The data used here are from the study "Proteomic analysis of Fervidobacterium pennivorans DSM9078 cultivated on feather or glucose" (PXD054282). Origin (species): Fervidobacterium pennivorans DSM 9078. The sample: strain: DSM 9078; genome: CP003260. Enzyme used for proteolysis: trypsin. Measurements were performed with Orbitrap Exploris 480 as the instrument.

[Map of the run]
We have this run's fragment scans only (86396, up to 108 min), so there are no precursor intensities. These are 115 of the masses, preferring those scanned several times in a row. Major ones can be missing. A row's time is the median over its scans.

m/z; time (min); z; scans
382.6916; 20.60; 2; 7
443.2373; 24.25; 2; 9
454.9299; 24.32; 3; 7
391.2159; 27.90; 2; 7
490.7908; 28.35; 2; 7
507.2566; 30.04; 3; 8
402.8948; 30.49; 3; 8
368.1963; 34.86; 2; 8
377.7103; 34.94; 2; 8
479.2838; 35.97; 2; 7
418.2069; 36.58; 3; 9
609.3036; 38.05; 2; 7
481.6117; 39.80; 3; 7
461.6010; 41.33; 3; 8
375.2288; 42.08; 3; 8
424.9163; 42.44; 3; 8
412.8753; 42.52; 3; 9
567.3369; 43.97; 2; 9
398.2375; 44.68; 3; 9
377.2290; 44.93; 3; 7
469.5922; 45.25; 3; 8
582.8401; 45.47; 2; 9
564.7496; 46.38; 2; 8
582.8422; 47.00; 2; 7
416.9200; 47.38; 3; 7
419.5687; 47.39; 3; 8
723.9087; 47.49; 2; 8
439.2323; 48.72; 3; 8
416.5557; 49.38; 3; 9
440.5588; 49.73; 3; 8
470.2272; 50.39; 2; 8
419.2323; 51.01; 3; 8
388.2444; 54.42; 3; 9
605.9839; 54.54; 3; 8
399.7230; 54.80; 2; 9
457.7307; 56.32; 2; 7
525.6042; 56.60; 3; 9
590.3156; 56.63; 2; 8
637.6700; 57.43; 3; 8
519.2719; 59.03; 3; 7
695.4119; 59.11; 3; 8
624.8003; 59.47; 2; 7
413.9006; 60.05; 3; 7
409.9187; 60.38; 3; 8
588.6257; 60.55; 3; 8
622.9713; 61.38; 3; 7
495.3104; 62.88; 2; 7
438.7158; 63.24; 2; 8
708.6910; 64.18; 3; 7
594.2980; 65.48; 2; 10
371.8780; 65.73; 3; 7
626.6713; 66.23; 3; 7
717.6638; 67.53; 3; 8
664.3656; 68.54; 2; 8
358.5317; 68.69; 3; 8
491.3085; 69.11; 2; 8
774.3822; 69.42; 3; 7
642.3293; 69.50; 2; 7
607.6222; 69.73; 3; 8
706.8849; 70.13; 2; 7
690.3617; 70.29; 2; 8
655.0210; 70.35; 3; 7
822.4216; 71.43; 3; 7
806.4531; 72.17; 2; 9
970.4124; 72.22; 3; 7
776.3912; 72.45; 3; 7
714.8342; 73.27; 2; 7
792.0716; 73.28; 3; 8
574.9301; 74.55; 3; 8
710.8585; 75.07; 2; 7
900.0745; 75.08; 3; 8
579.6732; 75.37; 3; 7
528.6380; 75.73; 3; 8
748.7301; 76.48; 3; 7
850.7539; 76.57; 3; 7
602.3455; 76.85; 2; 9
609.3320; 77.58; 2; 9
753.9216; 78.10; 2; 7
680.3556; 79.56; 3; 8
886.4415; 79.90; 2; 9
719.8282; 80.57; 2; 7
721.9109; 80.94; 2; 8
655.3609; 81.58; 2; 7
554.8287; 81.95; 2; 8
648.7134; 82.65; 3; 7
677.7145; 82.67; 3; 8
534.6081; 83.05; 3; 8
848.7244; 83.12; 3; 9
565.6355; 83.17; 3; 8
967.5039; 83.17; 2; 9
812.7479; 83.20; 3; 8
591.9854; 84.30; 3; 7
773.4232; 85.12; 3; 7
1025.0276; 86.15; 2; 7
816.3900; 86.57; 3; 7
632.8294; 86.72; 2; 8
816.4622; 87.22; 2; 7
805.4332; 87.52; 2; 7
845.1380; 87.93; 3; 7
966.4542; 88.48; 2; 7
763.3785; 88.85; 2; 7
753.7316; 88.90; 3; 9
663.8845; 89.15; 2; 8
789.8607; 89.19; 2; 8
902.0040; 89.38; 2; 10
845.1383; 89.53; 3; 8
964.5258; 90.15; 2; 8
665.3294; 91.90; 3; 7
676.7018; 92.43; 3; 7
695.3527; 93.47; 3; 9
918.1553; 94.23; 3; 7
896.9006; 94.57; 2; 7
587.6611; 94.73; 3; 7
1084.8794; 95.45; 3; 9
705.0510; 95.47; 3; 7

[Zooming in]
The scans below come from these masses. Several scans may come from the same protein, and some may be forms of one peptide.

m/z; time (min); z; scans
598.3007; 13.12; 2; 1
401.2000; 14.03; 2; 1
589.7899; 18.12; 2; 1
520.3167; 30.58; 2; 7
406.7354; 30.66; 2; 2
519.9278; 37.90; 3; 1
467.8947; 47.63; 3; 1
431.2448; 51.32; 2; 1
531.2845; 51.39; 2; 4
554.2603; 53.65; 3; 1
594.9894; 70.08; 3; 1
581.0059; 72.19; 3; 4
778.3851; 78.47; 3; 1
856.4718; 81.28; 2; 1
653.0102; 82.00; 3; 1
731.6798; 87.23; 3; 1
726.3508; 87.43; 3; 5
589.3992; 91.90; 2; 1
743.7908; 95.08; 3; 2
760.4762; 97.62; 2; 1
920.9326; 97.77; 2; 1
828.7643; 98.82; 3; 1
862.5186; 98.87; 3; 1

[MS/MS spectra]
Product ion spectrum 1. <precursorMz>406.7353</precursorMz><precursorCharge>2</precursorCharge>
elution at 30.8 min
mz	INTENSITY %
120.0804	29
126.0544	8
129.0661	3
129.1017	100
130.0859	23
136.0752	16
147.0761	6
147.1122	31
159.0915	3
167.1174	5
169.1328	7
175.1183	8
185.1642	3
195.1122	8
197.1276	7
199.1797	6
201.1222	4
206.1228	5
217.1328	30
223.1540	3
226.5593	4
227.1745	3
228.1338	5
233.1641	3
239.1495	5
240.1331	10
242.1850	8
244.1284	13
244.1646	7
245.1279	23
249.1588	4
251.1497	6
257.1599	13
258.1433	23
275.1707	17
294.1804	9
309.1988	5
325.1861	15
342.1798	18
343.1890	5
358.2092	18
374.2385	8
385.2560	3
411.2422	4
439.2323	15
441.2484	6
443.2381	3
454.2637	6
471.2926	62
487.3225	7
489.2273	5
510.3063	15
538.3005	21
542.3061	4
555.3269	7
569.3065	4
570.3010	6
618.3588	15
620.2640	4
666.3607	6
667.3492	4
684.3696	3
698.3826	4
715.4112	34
Assignments: 147.11 y1, 275.17 y2, 374.24 y3, 471.29 y4, 618.36 y5, 715.41 y6, 358.21 y6^2, 195.11 b2, 342.18 b3, 439.23 b4, 538.30 b5, 666.36 b6, 129.10 y1-H2O, 130.09 y1-NH3, 257.16 y2-H2O, 258.14 y2-NH3, 454.26 y4-NH3, 698.38 y6-NH3, 167.12 a2, 510.31 a5, 169.13 internal PV-CO, 197.13 internal PV, 217.13 internal PF-CO, 228.13 internal VQ, 245.13 internal PF, 325.19 internal PVQ, 441.25 internal PFPV, 569.31 internal PFPVQ, 120.08 imm. F
Top candidate: PPFPVQK
Certainty: near certain
Source protein: NADH:ubiquinone oxidoreductase, NADH-binding (51 kD) subunit (Ferpe_1118, H9UCH6)

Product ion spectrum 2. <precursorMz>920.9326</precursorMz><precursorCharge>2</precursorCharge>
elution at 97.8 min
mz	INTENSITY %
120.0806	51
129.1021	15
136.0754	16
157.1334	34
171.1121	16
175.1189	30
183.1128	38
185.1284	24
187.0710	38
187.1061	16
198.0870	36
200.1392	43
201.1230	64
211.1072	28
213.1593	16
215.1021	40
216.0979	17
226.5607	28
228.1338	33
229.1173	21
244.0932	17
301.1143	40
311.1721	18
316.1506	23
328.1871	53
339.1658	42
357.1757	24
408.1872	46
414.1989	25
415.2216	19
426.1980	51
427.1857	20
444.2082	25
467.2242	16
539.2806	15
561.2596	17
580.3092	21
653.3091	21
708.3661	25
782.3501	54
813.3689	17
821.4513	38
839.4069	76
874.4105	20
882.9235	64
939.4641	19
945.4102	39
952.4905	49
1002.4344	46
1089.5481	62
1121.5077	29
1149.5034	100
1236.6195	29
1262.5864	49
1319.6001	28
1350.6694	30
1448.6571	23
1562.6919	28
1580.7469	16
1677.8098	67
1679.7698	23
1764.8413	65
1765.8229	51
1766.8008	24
Assignments: 185.13 b2, 653.31 b6, 782.35 b7, 945.41 b8, 1002.43 b9, 1149.50 b10, 1262.59 b11, 1319.60 b12, 1448.66 b13, 1562.69 b14, 157.13 a2, 1121.51 a10, 301.11 internal GEN, 339.17 internal ENI-H2O, 357.18 internal ENI, 414.20 internal LGEN, 120.08 imm. F, 136.08 imm. Y
Top candidate: AIEMAHEYGFLGENIF
Certainty: near certain
Source protein: NADH:ubiquinone oxidoreductase, NADH-binding (51 kD) subunit (Ferpe_1118, H9UCH6)

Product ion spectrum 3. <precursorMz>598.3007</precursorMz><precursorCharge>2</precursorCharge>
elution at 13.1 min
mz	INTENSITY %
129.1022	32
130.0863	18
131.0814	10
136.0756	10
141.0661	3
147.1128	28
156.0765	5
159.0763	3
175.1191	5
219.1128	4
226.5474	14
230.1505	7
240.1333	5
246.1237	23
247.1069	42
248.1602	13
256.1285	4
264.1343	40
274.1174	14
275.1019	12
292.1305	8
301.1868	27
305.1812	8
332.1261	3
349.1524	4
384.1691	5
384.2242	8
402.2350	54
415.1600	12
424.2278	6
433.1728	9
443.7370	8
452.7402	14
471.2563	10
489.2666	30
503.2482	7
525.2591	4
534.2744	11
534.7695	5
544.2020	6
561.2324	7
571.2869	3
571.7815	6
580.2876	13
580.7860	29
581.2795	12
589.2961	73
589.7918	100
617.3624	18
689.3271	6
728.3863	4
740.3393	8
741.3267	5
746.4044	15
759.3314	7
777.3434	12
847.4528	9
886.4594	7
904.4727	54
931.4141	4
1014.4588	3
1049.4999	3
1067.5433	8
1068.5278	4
Assignments: 147.11 y1, 248.16 y2, 305.18 y3, 402.24 y4, 489.27 y5, 617.36 y6, 746.40 y7, 847.45 y8, 424.23 y8^2, 904.47 y9, 452.74 y9^2, 1067.54 y10, 534.27 y10^2, 292.13 b2, 349.15 b3, 1049.50 b10, 129.10 y1-H2O, 130.09 y1-NH3, 230.15 y2-H2O, 384.22 y4-H2O, 471.26 y5-H2O, 728.39 y7-H2O, 886.46 y9-H2O, 443.74 y9-H2O^2, 274.12 b2-H2O, 275.10 b2-NH3, 332.13 b3-NH3, 433.17 b4-NH3, 561.23 b5-H2O, 689.33 b6-H2O, 777.34 b7-NH3, 931.41 b9-NH3, 264.13 a2, 589.30 precursor-H2O^2, 589.79 precursor-NH3^2, 131.08 internal GT-CO, 141.07 internal GT-H2O, 159.08 internal GT, 256.13 internal PGT, 136.08 imm. Y
Top candidate: QYGTEKSPGTK
Certainty: near certain
Source protein: NADH:ubiquinone oxidoreductase, NADH-binding (51 kD) subunit (Ferpe_1118, H9UCH6)

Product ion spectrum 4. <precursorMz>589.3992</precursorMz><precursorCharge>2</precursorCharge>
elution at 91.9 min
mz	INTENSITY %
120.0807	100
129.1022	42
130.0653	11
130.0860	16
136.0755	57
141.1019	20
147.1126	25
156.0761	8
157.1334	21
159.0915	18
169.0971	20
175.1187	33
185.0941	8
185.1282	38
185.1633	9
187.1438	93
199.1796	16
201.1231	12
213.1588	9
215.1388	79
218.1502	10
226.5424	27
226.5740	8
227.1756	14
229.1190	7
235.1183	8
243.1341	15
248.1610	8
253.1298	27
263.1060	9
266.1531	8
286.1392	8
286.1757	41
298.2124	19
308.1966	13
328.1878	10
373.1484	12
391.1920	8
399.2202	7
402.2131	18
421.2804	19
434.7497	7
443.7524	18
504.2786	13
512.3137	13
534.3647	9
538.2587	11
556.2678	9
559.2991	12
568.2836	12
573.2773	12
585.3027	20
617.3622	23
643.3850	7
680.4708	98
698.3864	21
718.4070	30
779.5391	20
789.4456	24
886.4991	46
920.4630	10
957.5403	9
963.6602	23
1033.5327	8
Assignments: 147.11 y1, 680.47 y6, 779.54 y7, 963.66 y9, 215.14 b2, 286.18 b3, 129.10 y1-H2O, 130.09 y1-NH3, 187.14 a2, 298.21 internal LAL, 308.20 internal PPI, 421.28 internal PPII, 534.36 internal PPIIL
Top candidate: TLALVPPIILK
Certainty: near certain
Source protein: NADH:ubiquinone oxidoreductase, NADH-binding (51 kD) subunit (Ferpe_1118, H9UCH6)

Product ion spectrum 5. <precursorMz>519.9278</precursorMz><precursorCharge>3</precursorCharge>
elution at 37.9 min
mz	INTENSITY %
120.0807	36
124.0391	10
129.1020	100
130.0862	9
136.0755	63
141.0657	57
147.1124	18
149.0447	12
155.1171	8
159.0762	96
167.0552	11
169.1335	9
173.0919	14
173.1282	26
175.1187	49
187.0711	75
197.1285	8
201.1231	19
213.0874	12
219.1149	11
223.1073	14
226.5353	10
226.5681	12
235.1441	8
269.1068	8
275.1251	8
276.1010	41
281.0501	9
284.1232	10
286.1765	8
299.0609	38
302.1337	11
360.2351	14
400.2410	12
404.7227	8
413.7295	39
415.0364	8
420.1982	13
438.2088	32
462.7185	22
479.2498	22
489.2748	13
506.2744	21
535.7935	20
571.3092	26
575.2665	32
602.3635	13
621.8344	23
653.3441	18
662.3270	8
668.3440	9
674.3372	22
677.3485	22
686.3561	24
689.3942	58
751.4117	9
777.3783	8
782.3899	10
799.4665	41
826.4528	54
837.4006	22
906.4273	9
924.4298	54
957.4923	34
Assignments: 175.12 y1, 360.24 y3, 489.27 y4, 602.36 y5, 689.39 y6, 826.45 y7, 413.73 y7^2, 957.49 y8, 479.25 y8^2, 535.79 y9^2, 571.31 y10^2, 621.83 y11^2, 686.36 y12^2, 187.07 b2, 404.72 y7-H2O^2, 677.35 y12-H2O^2, 159.08 a2, 284.12 internal ETA-H2O, 286.18 internal TAL, 302.13 internal ETA
Top candidate: GEETALMHSIEGKR
Certainty: near certain
Source protein: NADH:ubiquinone oxidoreductase, NADH-binding (51 kD) subunit (Ferpe_1118, H9UCH6)

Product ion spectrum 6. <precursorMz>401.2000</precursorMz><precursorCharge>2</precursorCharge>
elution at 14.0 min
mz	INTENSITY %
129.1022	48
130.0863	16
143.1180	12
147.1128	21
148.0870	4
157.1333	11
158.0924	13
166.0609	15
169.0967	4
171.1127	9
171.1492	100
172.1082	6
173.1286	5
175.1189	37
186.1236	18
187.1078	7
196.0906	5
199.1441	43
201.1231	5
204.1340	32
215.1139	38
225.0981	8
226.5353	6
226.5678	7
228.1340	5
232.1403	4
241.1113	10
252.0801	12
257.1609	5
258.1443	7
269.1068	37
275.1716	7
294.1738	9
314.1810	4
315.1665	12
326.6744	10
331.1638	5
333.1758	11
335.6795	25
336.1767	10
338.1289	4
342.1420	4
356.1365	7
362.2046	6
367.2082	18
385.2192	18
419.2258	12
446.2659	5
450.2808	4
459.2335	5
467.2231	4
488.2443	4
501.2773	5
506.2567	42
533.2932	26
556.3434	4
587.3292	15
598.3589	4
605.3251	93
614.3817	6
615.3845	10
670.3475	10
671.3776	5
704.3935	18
Assignments: 147.11 y1, 204.13 y2, 333.18 y3, 446.27 y4, 533.29 y5, 670.35 y6, 335.68 y6^2, 269.11 b2, 356.14 b3, 129.10 y1-H2O, 130.09 y1-NH3, 186.12 y2-H2O, 187.11 y2-NH3, 315.17 y3-H2O, 258.14 y5-H2O^2, 326.67 y6-H2O^2, 338.13 b3-H2O, 241.11 a2, 467.22 internal HSIE
Top candidate: MHSIEGK
Certainty: near certain
Source protein: NADH:ubiquinone oxidoreductase, NADH-binding (51 kD) subunit (Ferpe_1118, H9UCH6)

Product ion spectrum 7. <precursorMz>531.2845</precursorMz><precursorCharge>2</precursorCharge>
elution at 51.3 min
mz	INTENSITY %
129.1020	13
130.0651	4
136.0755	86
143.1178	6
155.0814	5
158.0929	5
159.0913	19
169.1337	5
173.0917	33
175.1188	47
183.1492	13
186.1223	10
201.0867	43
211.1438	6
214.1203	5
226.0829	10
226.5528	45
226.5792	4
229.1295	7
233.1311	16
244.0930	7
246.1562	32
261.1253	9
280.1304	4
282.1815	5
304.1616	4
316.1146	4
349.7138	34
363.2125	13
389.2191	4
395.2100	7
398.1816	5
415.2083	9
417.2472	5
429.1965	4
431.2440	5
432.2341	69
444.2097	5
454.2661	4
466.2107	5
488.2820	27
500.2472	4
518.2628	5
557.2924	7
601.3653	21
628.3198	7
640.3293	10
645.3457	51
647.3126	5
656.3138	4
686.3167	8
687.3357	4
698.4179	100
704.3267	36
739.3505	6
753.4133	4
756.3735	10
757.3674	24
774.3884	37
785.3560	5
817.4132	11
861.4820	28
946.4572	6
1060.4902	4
Assignments: 175.12 y1, 304.16 y2, 417.25 y3, 488.28 y4, 601.37 y5, 698.42 y6, 349.71 y6^2, 861.48 y7, 431.24 y7^2, 201.09 b2, 158.09 y1-NH3, 173.09 a2, 183.15 internal PL-CO, 211.14 internal PL, 282.18 internal PLA, 136.08 imm. Y
Top candidate: AEYPLAIER
Certainty: near certain
Source protein: NADH:ubiquinone oxidoreductase, NADH-binding (51 kD) subunit (Ferpe_1118, H9UCH6)
Another precursor seems to contribute: M(ox)LKEEGIENVWAR (3+), giving 246.16 y2, 261.13 b2, 389.22 b3, 432.23 y3, 518.26 b4, 645.35 y5, 704.33 b6, 774.39 y6, 817.41 b7, 946.46 b8, 1060.49 b9

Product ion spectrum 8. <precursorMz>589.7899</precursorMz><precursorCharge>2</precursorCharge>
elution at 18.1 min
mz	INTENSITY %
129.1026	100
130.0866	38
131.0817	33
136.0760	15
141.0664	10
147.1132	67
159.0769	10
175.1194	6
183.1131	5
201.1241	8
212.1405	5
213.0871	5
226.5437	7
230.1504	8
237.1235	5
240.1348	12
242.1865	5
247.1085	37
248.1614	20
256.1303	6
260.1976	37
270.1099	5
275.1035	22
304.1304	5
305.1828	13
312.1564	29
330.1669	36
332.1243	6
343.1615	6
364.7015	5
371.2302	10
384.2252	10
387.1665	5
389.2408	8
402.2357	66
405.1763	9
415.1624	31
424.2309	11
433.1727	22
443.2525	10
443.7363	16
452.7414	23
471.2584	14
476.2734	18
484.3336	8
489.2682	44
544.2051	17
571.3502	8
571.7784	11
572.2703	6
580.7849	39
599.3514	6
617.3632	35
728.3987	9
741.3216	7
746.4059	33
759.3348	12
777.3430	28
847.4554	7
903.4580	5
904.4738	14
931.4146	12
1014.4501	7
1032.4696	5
Against scan 3, the neutral mass is about 17.02 Da lighter. Recurring here: scan 3's y4, y5, y6, y7, y8, y8^2, y9 and y9^2. Shifted by that mass: that scan's b2 to 275.10, b3 to 332.12, b10 to 1032.47.
Assignments: 147.11 y1, 248.16 y2, 305.18 y3, 402.24 y4, 489.27 y5, 617.36 y6, 746.41 y7, 847.46 y8, 424.23 y8^2, 904.47 y9, 452.74 y9^2, 275.10 b2, 332.12 b3, 433.17 b4, 777.34 b7, 931.41 b9, 1032.47 b10, 129.10 y1-H2O, 130.09 y1-NH3, 230.15 y2-H2O, 384.23 y4-H2O, 471.26 y5-H2O, 599.35 y6-H2O, 728.40 y7-H2O, 364.70 y7-H2O^2, 443.74 y9-H2O^2, 415.16 b4-H2O, 544.21 b5-H2O, 759.33 b7-H2O, 1014.45 b10-H2O, 247.11 a2, 304.13 a3, 405.18 a4, 580.78 precursor-H2O^2, 131.08 internal GT-CO, 141.07 internal GT-H2O, 159.08 internal GT, 256.13 internal PGT, 343.16 internal SPGT, 136.08 imm. Y
Top candidate: (pyro)-QYGTEKSPGTK
Certainty: near certain
Source protein: NADH:ubiquinone oxidoreductase, NADH-binding (51 kD) subunit (Ferpe_1118, H9UCH6)

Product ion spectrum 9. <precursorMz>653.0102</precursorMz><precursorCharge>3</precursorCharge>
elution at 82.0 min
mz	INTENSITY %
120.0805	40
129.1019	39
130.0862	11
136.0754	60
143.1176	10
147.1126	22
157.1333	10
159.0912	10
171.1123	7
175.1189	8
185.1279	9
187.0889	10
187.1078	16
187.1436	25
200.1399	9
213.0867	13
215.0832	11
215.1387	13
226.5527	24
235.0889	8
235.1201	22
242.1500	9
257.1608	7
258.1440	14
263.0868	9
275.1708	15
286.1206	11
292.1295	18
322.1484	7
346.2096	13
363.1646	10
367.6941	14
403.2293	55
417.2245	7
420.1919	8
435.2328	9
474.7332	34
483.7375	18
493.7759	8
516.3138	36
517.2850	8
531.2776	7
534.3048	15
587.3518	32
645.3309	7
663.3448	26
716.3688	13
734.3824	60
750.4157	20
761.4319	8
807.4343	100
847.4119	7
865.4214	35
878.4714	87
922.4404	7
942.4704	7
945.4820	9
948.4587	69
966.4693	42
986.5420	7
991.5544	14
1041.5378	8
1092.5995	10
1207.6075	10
Assignments: 147.11 y1, 275.17 y2, 346.21 y3, 403.23 y4, 516.31 y5, 587.35 y6, 750.42 y7, 807.43 y8, 878.47 y9, 991.55 y10, 1092.60 y11, 235.12 b2, 322.15 b3, 435.23 b4, 534.30 b5, 663.34 b6, 734.38 b7, 367.69 b7^2, 865.42 b8, 966.47 b9, 483.74 b9^2, 1207.61 b12, 129.10 y1-H2O, 130.09 y1-NH3, 257.16 y2-H2O, 258.14 y2-NH3, 417.22 b4-H2O, 645.33 b6-H2O, 716.37 b7-H2O, 847.41 b8-H2O, 948.46 b9-H2O, 474.73 b9-H2O^2, 531.28 b10-H2O^2, 143.12 internal IG-CO, 157.13 internal IA-CO, 171.11 internal IG, 185.13 internal IA, 187.14 internal TI-CO, 215.14 internal TI, 242.15 internal IAG, 292.13 internal AGY, 363.16 internal AGYA, 136.08 imm. Y
Top candidate: PHSIVEAMTIAGYAIGAQK
Certainty: near certain
Source protein: NADH:ubiquinone oxidoreductase, NADH-binding (51 kD) subunit (Ferpe_1118, H9UCH6)

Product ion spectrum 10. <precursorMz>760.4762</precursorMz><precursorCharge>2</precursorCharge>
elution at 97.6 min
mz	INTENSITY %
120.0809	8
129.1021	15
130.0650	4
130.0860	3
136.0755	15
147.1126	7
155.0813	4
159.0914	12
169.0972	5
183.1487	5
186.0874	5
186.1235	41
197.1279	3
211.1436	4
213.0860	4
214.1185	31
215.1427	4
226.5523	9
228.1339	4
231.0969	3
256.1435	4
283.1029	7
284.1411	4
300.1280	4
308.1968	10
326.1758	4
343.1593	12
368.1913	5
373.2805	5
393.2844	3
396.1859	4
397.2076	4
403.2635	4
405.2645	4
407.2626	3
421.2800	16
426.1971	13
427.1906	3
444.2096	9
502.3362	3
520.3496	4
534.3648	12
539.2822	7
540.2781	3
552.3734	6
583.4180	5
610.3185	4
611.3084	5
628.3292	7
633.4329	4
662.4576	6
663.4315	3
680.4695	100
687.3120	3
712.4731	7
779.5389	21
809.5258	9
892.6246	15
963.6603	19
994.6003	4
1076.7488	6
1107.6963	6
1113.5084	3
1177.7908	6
Relative to scan 4, the neutral mass is about 342.15 Da heavier. The peaks in common include that scan's y1, y6, y7 and y9. Moved by the same mass: that scan's b3 to 628.33 (b6 here).
Assignments: 147.11 y1, 373.28 y3, 583.42 y5, 680.47 y6, 779.54 y7, 892.62 y8, 963.66 y9, 1076.75 y10, 1177.79 y11, 214.12 b2, 343.16 b3, 444.21 b4, 628.33 b6, 129.10 y1-H2O, 130.09 y1-NH3, 426.20 b4-H2O, 539.28 b5-H2O, 610.32 b6-H2O, 611.31 b6-NH3, 186.12 a2, 183.15 internal PI-CO, 197.13 internal VP, 211.14 internal PI, 213.09 internal ET-H2O, 231.10 internal ET, 308.20 internal PPI, 407.26 internal LVPP, 421.28 internal PPII, 534.36 internal PPIIL
Top candidate: NVETLALVPPIILK
Certainty: near certain
Source protein: NADH:ubiquinone oxidoreductase, NADH-binding (51 kD) subunit (Ferpe_1118, H9UCH6)

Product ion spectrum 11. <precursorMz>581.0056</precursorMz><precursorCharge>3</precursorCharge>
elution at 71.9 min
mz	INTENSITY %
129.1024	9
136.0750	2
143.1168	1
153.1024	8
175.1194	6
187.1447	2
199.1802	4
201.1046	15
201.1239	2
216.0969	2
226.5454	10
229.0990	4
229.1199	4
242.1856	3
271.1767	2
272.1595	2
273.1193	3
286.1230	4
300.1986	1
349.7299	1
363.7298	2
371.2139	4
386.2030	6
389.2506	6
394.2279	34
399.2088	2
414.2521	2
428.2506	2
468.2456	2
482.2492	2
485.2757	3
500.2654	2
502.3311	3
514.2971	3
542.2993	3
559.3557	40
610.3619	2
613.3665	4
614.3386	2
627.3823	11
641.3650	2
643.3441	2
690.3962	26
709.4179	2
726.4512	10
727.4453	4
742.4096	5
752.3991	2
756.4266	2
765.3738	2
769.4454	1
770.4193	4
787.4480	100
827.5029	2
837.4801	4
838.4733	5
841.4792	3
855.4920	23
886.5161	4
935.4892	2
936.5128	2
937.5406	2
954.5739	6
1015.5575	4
Assignments: 175.12 y1, 389.25 y3, 502.33 y4, 559.36 y5, 690.40 y6, 787.45 y7, 394.23 y7^2, 886.52 y8, 1015.56 y9, 242.19 b2, 514.30 b5, 627.38 b6, 726.45 b7, 363.73 b7^2, 855.49 b8, 428.25 b8^2, 271.18 y2-NH3, 769.45 y7-H2O, 770.42 y7-NH3, 610.36 b6-NH3, 709.42 b7-NH3, 837.48 b8-H2O, 838.47 b8-NH3, 937.54 b9-NH3, 827.50 a8, 201.10 internal PM-CO, 201.12 internal VE-CO, 216.10 internal NT, 229.10 internal PM, 229.12 internal VE, 272.16 internal TGL, 273.12 internal NTG, 286.12 internal PMG, 386.20 internal NTGL, 399.21 internal PMGI
Top candidate: IKNTGLVEVPMGITLR
Certainty: near certain
Source protein: NADH:ubiquinone oxidoreductase, NADH-binding (51 kD) subunit (Ferpe_1118, H9UCH6)

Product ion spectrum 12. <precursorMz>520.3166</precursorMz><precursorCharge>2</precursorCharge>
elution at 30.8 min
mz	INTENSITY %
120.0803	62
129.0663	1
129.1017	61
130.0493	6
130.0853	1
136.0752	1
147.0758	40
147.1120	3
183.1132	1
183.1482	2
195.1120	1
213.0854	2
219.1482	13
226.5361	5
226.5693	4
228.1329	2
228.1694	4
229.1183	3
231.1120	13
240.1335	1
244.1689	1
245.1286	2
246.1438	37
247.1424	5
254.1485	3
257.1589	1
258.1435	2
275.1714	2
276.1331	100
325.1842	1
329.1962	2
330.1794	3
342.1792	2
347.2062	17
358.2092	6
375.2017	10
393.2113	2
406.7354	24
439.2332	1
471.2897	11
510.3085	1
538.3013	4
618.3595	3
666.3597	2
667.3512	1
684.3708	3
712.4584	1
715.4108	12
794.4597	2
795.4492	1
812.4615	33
Compared with scan 1, this peptide measures about 227.16 Da heavier. The peaks in common include that scan's y1, y2, y4, y5, y6 and y6^2.
Assignments: 147.11 y1, 275.17 y2, 471.29 y4, 618.36 y5, 715.41 y6, 358.21 y6^2, 812.46 y7, 406.74 y7^2, 228.17 b2, 129.10 y1-H2O, 130.09 y1-NH3, 257.16 y2-H2O, 258.14 y2-NH3, 325.18 b6-NH3^2, 342.18 internal PPF, 439.23 internal PPFP, 538.30 internal PPFPV, 666.36 internal PPFPVQ, 120.08 imm. F
Top candidate: VKPPFPVQK
Certainty: near certain
Source protein: NADH:ubiquinone oxidoreductase, NADH-binding (51 kD) subunit (Ferpe_1118, H9UCH6)

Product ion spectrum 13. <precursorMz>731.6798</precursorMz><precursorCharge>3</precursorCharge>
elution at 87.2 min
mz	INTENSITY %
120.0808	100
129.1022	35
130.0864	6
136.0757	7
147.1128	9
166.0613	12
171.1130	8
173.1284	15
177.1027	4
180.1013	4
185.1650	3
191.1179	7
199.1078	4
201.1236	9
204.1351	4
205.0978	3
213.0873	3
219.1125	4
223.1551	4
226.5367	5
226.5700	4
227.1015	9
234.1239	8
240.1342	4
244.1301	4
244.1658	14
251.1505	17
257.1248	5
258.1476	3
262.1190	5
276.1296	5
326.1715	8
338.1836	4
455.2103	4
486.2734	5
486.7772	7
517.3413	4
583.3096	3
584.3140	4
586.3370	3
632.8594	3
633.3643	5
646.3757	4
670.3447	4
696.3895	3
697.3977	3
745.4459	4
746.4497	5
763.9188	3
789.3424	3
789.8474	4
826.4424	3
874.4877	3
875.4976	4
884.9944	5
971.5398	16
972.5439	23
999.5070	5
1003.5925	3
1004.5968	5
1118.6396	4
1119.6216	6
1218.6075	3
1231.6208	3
Relative to scan 6, the neutral mass is about 1391.63 Da heavier. Shared peaks include scan 6's y1, y2 and y6.
Assignments: 147.11 y1, 204.14 y2, 670.34 y6, 1231.62 y11, 789.34 y14^2, 171.11 b2, 129.10 y1-H2O, 130.09 y1-NH3, 258.15 y5-H2O^2, 257.12 internal GAGA, 338.18 internal HSI, 120.08 imm. F, 789.85 y14^2 iso1
Top candidate: IGAGAFVC(cam)GEETALM(ox)HSIEGK
Certainty: very likely
Source protein: NADH:ubiquinone oxidoreductase, NADH-binding (51 kD) subunit (Ferpe_1118, H9UCH6)

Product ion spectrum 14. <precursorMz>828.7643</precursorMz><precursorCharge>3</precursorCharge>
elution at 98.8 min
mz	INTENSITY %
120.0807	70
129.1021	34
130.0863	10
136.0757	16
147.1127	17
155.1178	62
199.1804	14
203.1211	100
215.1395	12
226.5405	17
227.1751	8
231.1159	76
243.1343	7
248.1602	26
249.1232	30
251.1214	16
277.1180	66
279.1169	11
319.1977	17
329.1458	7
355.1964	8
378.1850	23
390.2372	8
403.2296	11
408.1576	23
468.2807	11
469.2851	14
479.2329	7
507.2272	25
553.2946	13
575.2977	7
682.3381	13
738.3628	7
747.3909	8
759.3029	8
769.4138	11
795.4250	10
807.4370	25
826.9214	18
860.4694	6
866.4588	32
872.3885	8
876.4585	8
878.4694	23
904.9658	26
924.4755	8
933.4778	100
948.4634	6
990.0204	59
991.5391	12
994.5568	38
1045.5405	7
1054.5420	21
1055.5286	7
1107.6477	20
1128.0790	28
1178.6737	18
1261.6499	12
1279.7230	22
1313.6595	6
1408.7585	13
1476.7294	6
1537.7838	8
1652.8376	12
Against scan 9, this peptide measures about 527.26 Da heavier. Shared peaks include scan 9's y1, y4, y8 and y9. Moved by the same mass: that scan's b7 to 1261.65 (b12 here).
Assignments: 147.11 y1, 403.23 y4, 807.44 y8, 878.47 y9, 227.18 b2, 1261.65 b12, 129.10 y1-H2O, 130.09 y1-NH3, 738.36 b14-H2O^2, 199.18 a2, 136.08 imm. Y
Top candidate: ILEGDPHSIVEAMTIAGYAIGAQK
Certainty: very likely
Source protein: NADH:ubiquinone oxidoreductase, NADH-binding (51 kD) subunit (Ferpe_1118, H9UCH6)

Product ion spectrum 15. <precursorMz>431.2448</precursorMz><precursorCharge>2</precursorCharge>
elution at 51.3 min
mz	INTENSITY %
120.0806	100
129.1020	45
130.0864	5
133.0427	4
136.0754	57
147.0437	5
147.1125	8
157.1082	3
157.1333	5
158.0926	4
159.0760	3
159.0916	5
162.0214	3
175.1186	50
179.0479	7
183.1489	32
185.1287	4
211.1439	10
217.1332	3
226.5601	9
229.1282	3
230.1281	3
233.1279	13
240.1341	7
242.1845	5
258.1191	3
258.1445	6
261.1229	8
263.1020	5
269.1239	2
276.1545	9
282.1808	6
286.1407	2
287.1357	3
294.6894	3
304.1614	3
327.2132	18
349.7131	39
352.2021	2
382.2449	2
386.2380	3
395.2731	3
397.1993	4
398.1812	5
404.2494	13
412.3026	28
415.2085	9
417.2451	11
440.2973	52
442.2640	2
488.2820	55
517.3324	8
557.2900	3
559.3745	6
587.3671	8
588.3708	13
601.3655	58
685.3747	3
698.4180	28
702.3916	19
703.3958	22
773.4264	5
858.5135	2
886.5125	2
Compared with scan 7, this peptide measures about 200.08 Da lighter. Recurring here: that scan's y1, y2, y3, y4, y5, y6 and y6^2.
Assignments: 175.12 y1, 304.16 y2, 417.25 y3, 488.28 y4, 601.37 y5, 698.42 y6, 349.71 y6^2, 261.12 b2, 157.11 y1-H2O, 158.09 y1-NH3, 287.14 y2-NH3, 233.13 a2, 282.18 internal PLA, 136.08 imm. Y
Top candidate: YPLAIER
Certainty: near certain
Source protein: NADH:ubiquinone oxidoreductase, NADH-binding (51 kD) subunit (Ferpe_1118, H9UCH6)

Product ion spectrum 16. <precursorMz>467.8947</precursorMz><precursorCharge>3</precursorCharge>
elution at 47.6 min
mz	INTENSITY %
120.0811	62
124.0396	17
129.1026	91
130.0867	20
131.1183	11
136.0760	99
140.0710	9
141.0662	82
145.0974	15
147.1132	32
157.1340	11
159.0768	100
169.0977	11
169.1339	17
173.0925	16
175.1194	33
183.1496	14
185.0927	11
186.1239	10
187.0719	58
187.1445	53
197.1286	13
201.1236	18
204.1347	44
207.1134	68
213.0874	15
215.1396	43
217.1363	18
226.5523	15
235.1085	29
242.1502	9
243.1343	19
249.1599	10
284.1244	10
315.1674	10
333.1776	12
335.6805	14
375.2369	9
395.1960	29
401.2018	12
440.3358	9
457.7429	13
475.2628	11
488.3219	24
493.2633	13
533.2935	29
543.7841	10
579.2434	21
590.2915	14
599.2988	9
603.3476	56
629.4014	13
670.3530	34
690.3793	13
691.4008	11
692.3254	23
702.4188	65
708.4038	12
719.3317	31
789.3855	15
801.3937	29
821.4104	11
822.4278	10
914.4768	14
Relative to scan 5, the neutral mass is about 156.10 Da lighter. The peaks in common include scan 5's b2. Shifted by that mass, divided by the ion's charge: scan 5's y3 to 204.13 (y2 here), y4 to 333.18 (y3 here), y6 to 533.29 (y5 here), y7 to 670.35 (y6 here), y7^2 to 335.68 (y6^2 here).
Assignments: 147.11 y1, 204.13 y2, 333.18 y3, 533.29 y5, 670.35 y6, 335.68 y6^2, 801.39 y7, 401.20 y7^2, 914.48 y8, 457.74 y8^2, 493.26 y9^2, 543.78 y10^2, 187.07 b2, 129.10 y1-H2O, 130.09 y1-NH3, 186.12 y2-H2O, 315.17 y3-H2O, 599.30 y11-H2O^2, 159.08 a2
Top candidate: GEETALMHSIEGK
Certainty: near certain
Source protein: NADH:ubiquinone oxidoreductase, NADH-binding (51 kD) subunit (Ferpe_1118, H9UCH6)

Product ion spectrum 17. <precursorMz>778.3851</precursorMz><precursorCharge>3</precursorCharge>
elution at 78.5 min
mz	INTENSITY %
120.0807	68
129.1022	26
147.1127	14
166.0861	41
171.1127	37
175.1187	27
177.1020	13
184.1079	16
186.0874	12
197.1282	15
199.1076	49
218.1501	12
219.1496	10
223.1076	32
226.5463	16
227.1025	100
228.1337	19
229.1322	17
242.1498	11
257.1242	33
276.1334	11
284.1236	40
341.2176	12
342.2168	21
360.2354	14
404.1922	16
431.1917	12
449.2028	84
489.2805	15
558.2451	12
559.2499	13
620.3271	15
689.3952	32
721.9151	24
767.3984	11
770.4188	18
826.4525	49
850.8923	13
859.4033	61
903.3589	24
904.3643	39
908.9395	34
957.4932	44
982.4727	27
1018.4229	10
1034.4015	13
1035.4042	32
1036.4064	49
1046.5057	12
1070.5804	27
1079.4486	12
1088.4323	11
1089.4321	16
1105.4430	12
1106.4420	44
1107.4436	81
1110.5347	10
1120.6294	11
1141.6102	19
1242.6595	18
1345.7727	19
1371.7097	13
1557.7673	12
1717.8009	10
Against scan 5, this peptide measures about 775.37 Da heavier. Shared peaks include that scan's y1, y3, y4, y6, y7 and y8.
Assignments: 175.12 y1, 360.24 y3, 489.28 y4, 689.40 y6, 826.45 y7, 957.49 y8, 1070.58 y9, 1141.61 y10, 1242.66 y11, 1371.71 y12, 1557.77 y14, 1717.80 y15, 859.40 y15^2, 908.94 y16^2, 982.47 y17^2, 1046.51 y19^2, 1110.53 y21^2, 171.11 b2, 242.15 b3, 850.89 y15-NH3^2, 186.09 internal GAG, 257.12 internal GAGA, 276.13 internal GAF, 120.08 imm. F
Top candidate: IGAGAFVC(cam)GEETALMHSIEGKR
Certainty: near certain
Source protein: NADH:ubiquinone oxidoreductase, NADH-binding (51 kD) subunit (Ferpe_1118, H9UCH6)

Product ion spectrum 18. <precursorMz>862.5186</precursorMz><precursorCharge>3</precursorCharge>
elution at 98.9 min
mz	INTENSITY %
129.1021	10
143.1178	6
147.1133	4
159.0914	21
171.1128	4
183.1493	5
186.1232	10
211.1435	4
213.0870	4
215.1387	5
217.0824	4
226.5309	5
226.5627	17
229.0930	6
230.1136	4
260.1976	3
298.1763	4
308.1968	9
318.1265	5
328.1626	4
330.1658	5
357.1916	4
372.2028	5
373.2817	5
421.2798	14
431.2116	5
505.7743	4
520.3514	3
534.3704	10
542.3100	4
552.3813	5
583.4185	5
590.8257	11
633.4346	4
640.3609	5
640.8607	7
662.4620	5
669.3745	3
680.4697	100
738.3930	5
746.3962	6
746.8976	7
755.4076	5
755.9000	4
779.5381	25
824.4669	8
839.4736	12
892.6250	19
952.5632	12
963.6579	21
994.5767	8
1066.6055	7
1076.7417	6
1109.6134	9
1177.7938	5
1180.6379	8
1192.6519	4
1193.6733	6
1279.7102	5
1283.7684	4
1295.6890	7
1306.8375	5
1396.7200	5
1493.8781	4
Compared with scan 10, the neutral mass is about 1065.60 Da heavier. Shared peaks include that scan's y3, y5, y6, y7, y8, y9, y10 and y11. Shifted by that mass: that scan's b2 to 1279.71 (b12 here).
Assignments: 147.11 y1, 260.20 y2, 373.28 y3, 583.42 y5, 680.47 y6, 779.54 y7, 892.63 y8, 963.66 y9, 1076.74 y10, 1177.79 y11, 1306.84 y12, 171.11 b2, 357.19 b3, 542.31 b5, 839.47 b8, 952.56 b9, 1066.61 b10, 1180.64 b11, 590.83 b11^2, 1279.71 b12, 640.36 b12^2, 755.41 b14^2, 129.10 y1-H2O, 746.40 b14-H2O^2, 746.90 b14-NH3^2, 143.12 a2, 183.15 internal PI-CO, 186.12 internal GK, 211.14 internal PI, 215.14 internal TL, 229.09 internal NN, 298.18 internal PTV, 308.20 internal PPI, 328.16 internal NNV, 330.17 internal VET, 372.20 internal WGK, 421.28 internal PPII, 159.09 imm. W, 640.86 b12^2 iso1
Top candidate: GLWGKPTVINNVETLALVPPIILK
Certainty: near certain
Source protein: NADH:ubiquinone oxidoreductase, NADH-binding (51 kD) subunit (Ferpe_1118, H9UCH6)

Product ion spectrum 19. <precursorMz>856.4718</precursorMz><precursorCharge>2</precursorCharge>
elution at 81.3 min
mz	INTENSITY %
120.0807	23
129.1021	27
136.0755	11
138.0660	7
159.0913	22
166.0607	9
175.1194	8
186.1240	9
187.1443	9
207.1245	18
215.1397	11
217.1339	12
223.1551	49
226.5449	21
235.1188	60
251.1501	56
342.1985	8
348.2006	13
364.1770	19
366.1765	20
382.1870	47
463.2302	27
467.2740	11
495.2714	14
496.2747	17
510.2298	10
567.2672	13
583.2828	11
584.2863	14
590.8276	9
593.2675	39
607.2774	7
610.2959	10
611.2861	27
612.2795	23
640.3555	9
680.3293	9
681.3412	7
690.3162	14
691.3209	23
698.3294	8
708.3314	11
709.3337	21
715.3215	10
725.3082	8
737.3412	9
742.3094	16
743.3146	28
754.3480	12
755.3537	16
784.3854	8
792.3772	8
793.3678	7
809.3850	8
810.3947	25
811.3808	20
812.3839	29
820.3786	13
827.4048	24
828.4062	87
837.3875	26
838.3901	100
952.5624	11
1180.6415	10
Assignments: nothing assigned
Top candidate: none found

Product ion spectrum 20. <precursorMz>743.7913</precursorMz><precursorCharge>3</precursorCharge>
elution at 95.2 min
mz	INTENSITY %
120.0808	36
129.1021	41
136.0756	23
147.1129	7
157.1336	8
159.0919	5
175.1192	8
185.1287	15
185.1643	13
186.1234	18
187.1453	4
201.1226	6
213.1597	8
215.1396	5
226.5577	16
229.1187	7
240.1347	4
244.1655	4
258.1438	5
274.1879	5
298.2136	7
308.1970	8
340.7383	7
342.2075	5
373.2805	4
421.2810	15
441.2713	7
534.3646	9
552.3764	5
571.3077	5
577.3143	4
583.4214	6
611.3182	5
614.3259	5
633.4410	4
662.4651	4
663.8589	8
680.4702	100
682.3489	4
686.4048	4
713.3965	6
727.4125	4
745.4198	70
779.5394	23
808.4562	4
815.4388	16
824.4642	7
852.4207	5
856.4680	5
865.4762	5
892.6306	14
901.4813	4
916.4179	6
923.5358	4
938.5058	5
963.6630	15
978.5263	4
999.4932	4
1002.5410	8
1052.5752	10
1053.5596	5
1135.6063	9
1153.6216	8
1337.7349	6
Relative to scan 18, the neutral mass is about 356.18 Da lighter. The peaks in common include that scan's y1, y3, y5, y6, y7, y8 and y9. Moved by the same mass, divided by the ion's charge: scan 18's b5 to 186.12 (b2 here), b11 to 824.46 (b8 here), b12 to 923.54 (b9 here), b14^2 to 577.31 (b11^2 here).
Assignments: 147.11 y1, 373.28 y3, 187.15 y3^2, 583.42 y5, 680.47 y6, 340.74 y6^2, 779.54 y7, 892.63 y8, 963.66 y9, 186.12 b2, 824.46 b8, 923.54 b9, 1052.58 b10, 1153.62 b11, 577.31 b11^2, 1337.73 b13, 129.10 y1-H2O, 1135.61 b11-H2O, 298.21 internal LAL, 308.20 internal PPI, 421.28 internal PPII, 534.36 internal PPIIL
Top candidate: GKPTVINNVETLALVPPIILK
Certainty: near certain
Source protein: NADH:ubiquinone oxidoreductase, NADH-binding (51 kD) subunit (Ferpe_1118, H9UCH6)

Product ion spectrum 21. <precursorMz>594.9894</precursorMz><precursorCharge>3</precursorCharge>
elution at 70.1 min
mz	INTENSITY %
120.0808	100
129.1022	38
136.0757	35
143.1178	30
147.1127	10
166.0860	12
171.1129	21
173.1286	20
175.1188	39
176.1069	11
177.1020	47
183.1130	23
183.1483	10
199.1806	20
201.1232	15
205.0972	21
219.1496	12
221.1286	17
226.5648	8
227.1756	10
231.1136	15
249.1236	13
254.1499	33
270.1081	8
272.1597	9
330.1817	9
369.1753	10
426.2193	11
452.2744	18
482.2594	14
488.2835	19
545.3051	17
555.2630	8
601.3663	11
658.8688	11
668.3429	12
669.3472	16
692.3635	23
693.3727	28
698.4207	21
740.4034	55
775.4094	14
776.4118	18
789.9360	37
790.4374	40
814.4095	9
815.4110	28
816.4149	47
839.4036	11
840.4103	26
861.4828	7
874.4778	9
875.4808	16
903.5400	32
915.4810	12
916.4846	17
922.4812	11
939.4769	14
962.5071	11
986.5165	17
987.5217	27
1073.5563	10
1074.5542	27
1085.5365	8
Relative to scan 7, the neutral mass is about 721.39 Da heavier. The peaks in common include that scan's y1, y4, y5, y6 and y7. Shifted by that mass: that scan's b2 to 922.48 (b8 here).
Assignments: 175.12 y1, 488.28 y4, 601.37 y5, 698.42 y6, 861.48 y7, 658.87 y11^2, 789.94 y13^2, 205.10 b2, 922.48 b8, 1085.54 b9, 740.40 b13^2, 776.41 b7-NH3, 177.10 a2, 120.08 imm. F, 136.08 imm. Y, 790.44 y13^2 iso1
Top candidate: GFVYVRAEYPLAIER
Certainty: near certain
Source protein: NADH:ubiquinone oxidoreductase, NADH-binding (51 kD) subunit (Ferpe_1118, H9UCH6)

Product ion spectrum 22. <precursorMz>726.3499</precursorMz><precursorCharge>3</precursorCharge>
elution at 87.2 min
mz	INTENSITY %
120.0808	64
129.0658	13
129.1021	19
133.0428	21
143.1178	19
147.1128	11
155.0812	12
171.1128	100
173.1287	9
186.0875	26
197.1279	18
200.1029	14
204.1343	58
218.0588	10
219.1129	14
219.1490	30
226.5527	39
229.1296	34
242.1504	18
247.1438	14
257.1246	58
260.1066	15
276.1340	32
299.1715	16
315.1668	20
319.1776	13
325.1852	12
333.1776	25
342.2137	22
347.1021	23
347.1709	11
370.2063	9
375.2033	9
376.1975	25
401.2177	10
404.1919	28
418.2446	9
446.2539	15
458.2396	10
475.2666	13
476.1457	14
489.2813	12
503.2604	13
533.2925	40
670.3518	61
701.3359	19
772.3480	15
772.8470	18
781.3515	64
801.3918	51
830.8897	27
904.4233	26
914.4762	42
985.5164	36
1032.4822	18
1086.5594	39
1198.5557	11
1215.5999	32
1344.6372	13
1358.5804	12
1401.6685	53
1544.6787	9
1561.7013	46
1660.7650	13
Relative to scan 13, this peptide measures about 15.99 Da lighter. Recurring here: scan 13's b2, y1, y2 and y6. Shifted by that mass, divided by the ion's charge: that scan's y14^2 to 781.35.
Assignments: 147.11 y1, 204.13 y2, 333.18 y3, 533.29 y5, 670.35 y6, 801.39 y7, 914.48 y8, 985.52 y9, 1086.56 y10, 1215.60 y11, 1344.64 y12, 1401.67 y13, 701.34 y13^2, 1561.70 y14, 781.35 y14^2, 1660.77 y15, 830.89 y15^2, 904.42 y16^2, 1032.48 y20^2, 171.11 b2, 242.15 b3, 299.17 b4, 370.21 b5, 129.10 y1-H2O, 315.17 y3-H2O, 1544.68 y14-NH3, 772.35 y14-H2O^2, 772.85 y14-NH3^2, 143.12 a2, 342.21 a5, 129.07 internal GA, 186.09 internal GAG, 200.10 internal AGA, 218.06 internal C(cam)G, 219.11 internal AF, 219.15 internal FV-CO, 247.14 internal FV, 257.12 internal GAGA, 260.11 internal VC(cam), 276.13 internal GAF, 347.10 internal C(cam)GE, 347.17 internal AGAF, 375.20 internal GAFV, 476.15 internal C(cam)GEE, 120.08 imm. F, 133.04 imm. C(cam)
Top candidate: IGAGAFVC(cam)GEETALMHSIEGK
Certainty: near certain
Source protein: NADH:ubiquinone oxidoreductase, NADH-binding (51 kD) subunit (Ferpe_1118, H9UCH6)

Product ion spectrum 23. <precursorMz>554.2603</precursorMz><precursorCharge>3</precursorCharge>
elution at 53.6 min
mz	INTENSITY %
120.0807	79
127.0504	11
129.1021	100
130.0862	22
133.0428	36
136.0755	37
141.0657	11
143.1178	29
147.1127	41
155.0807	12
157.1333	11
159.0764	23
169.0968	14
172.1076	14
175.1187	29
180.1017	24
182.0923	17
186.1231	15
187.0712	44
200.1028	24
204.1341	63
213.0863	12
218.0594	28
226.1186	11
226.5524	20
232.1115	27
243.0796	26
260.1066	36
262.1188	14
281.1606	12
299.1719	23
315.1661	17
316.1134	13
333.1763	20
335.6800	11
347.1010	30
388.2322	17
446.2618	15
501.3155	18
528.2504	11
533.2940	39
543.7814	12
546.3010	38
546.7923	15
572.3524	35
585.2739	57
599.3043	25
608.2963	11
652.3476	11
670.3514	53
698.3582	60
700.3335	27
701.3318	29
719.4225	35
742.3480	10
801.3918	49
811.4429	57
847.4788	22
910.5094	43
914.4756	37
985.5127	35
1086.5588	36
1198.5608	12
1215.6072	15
Against scan 16, the neutral mass is about 259.10 Da heavier. Recurring here: that scan's y2, y3, y5, y6, y6^2, y7, y8 and y10^2.
Assignments: 147.11 y1, 204.13 y2, 333.18 y3, 446.26 y4, 533.29 y5, 670.35 y6, 335.68 y6^2, 801.39 y7, 914.48 y8, 985.51 y9, 1086.56 y10, 543.78 y10^2, 1215.61 y11, 701.33 y13^2, 260.11 b2, 129.10 y1-H2O, 130.09 y1-NH3, 186.12 y2-H2O, 315.17 y3-H2O, 652.35 y6-H2O, 599.30 y11-H2O^2, 232.11 a2, 316.11 internal GEE, 347.10 internal C(cam)GE, 133.04 imm. C(cam)
Top candidate: VC(cam)GEETALMHSIEGK
Certainty: near certain
Source protein: NADH:ubiquinone oxidoreductase, NADH-binding (51 kD) subunit (Ferpe_1118, H9UCH6)

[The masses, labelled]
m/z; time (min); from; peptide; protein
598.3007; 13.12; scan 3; QYGTEKSPGTK; NADH:ubiquinone oxidoreductase, NADH-binding (51 kD) subunit (H9UCH6)
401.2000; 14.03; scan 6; MHSIEGK; NADH:ubiquinone oxidoreductase, NADH-binding (51 kD) subunit (H9UCH6)
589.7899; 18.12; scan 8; (pyro)-QYGTEKSPGTK; NADH:ubiquinone oxidoreductase, NADH-binding (51 kD) subunit (H9UCH6)
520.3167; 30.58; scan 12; VKPPFPVQK; NADH:ubiquinone oxidoreductase, NADH-binding (51 kD) subunit (H9UCH6)
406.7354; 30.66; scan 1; PPFPVQK; NADH:ubiquinone oxidoreductase, NADH-binding (51 kD) subunit (H9UCH6)
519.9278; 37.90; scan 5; GEETALMHSIEGKR; NADH:ubiquinone oxidoreductase, NADH-binding (51 kD) subunit (H9UCH6)
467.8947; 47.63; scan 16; GEETALMHSIEGK; NADH:ubiquinone oxidoreductase, NADH-binding (51 kD) subunit (H9UCH6)
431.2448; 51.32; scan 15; YPLAIER; NADH:ubiquinone oxidoreductase, NADH-binding (51 kD) subunit (H9UCH6)
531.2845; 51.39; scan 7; AEYPLAIER; NADH:ubiquinone oxidoreductase, NADH-binding (51 kD) subunit (H9UCH6)
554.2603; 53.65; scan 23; VC(cam)GEETALMHSIEGK; NADH:ubiquinone oxidoreductase, NADH-binding (51 kD) subunit (H9UCH6)
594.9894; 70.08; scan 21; GFVYVRAEYPLAIER; NADH:ubiquinone oxidoreductase, NADH-binding (51 kD) subunit (H9UCH6)
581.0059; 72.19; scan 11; IKNTGLVEVPMGITLR; NADH:ubiquinone oxidoreductase, NADH-binding (51 kD) subunit (H9UCH6)
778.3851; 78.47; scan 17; IGAGAFVC(cam)GEETALMHSIEGKR; NADH:ubiquinone oxidoreductase, NADH-binding (51 kD) subunit (H9UCH6)
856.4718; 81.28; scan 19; no label; -
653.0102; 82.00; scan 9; PHSIVEAMTIAGYAIGAQK; NADH:ubiquinone oxidoreductase, NADH-binding (51 kD) subunit (H9UCH6)
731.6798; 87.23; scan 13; IGAGAFVC(cam)GEETALM(ox)HSIEGK; NADH:ubiquinone oxidoreductase, NADH-binding (51 kD) subunit (H9UCH6)
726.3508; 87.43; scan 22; IGAGAFVC(cam)GEETALMHSIEGK; NADH:ubiquinone oxidoreductase, NADH-binding (51 kD) subunit (H9UCH6)
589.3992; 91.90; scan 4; TLALVPPIILK; NADH:ubiquinone oxidoreductase, NADH-binding (51 kD) subunit (H9UCH6)
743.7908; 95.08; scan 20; GKPTVINNVETLALVPPIILK; NADH:ubiquinone oxidoreductase, NADH-binding (51 kD) subunit (H9UCH6)
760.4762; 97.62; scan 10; NVETLALVPPIILK; NADH:ubiquinone oxidoreductase, NADH-binding (51 kD) subunit (H9UCH6)
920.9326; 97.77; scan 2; AIEMAHEYGFLGENIF; NADH:ubiquinone oxidoreductase, NADH-binding (51 kD) subunit (H9UCH6)
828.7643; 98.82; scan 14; ILEGDPHSIVEAMTIAGYAIGAQK; NADH:ubiquinone oxidoreductase, NADH-binding (51 kD) subunit (H9UCH6)
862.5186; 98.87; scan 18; GLWGKPTVINNVETLALVPPIILK; NADH:ubiquinone oxidoreductase, NADH-binding (51 kD) subunit (H9UCH6)

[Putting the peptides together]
- Scans 1, 2, 3, 4, 5, 6, 7, 8, 9, 10, 11, 12, 13, 14, 15, 16, 17, 18, 20, 21, 22 and 23: 20 peptides of NADH:ubiquinone oxidoreductase, NADH-binding (51 kD) subunit (Ferpe_1118, H9UCH6). These scans cover residues 210-248, 252-267, 279-300, 305-337, 344-354 and 362-377 of its 609 residues.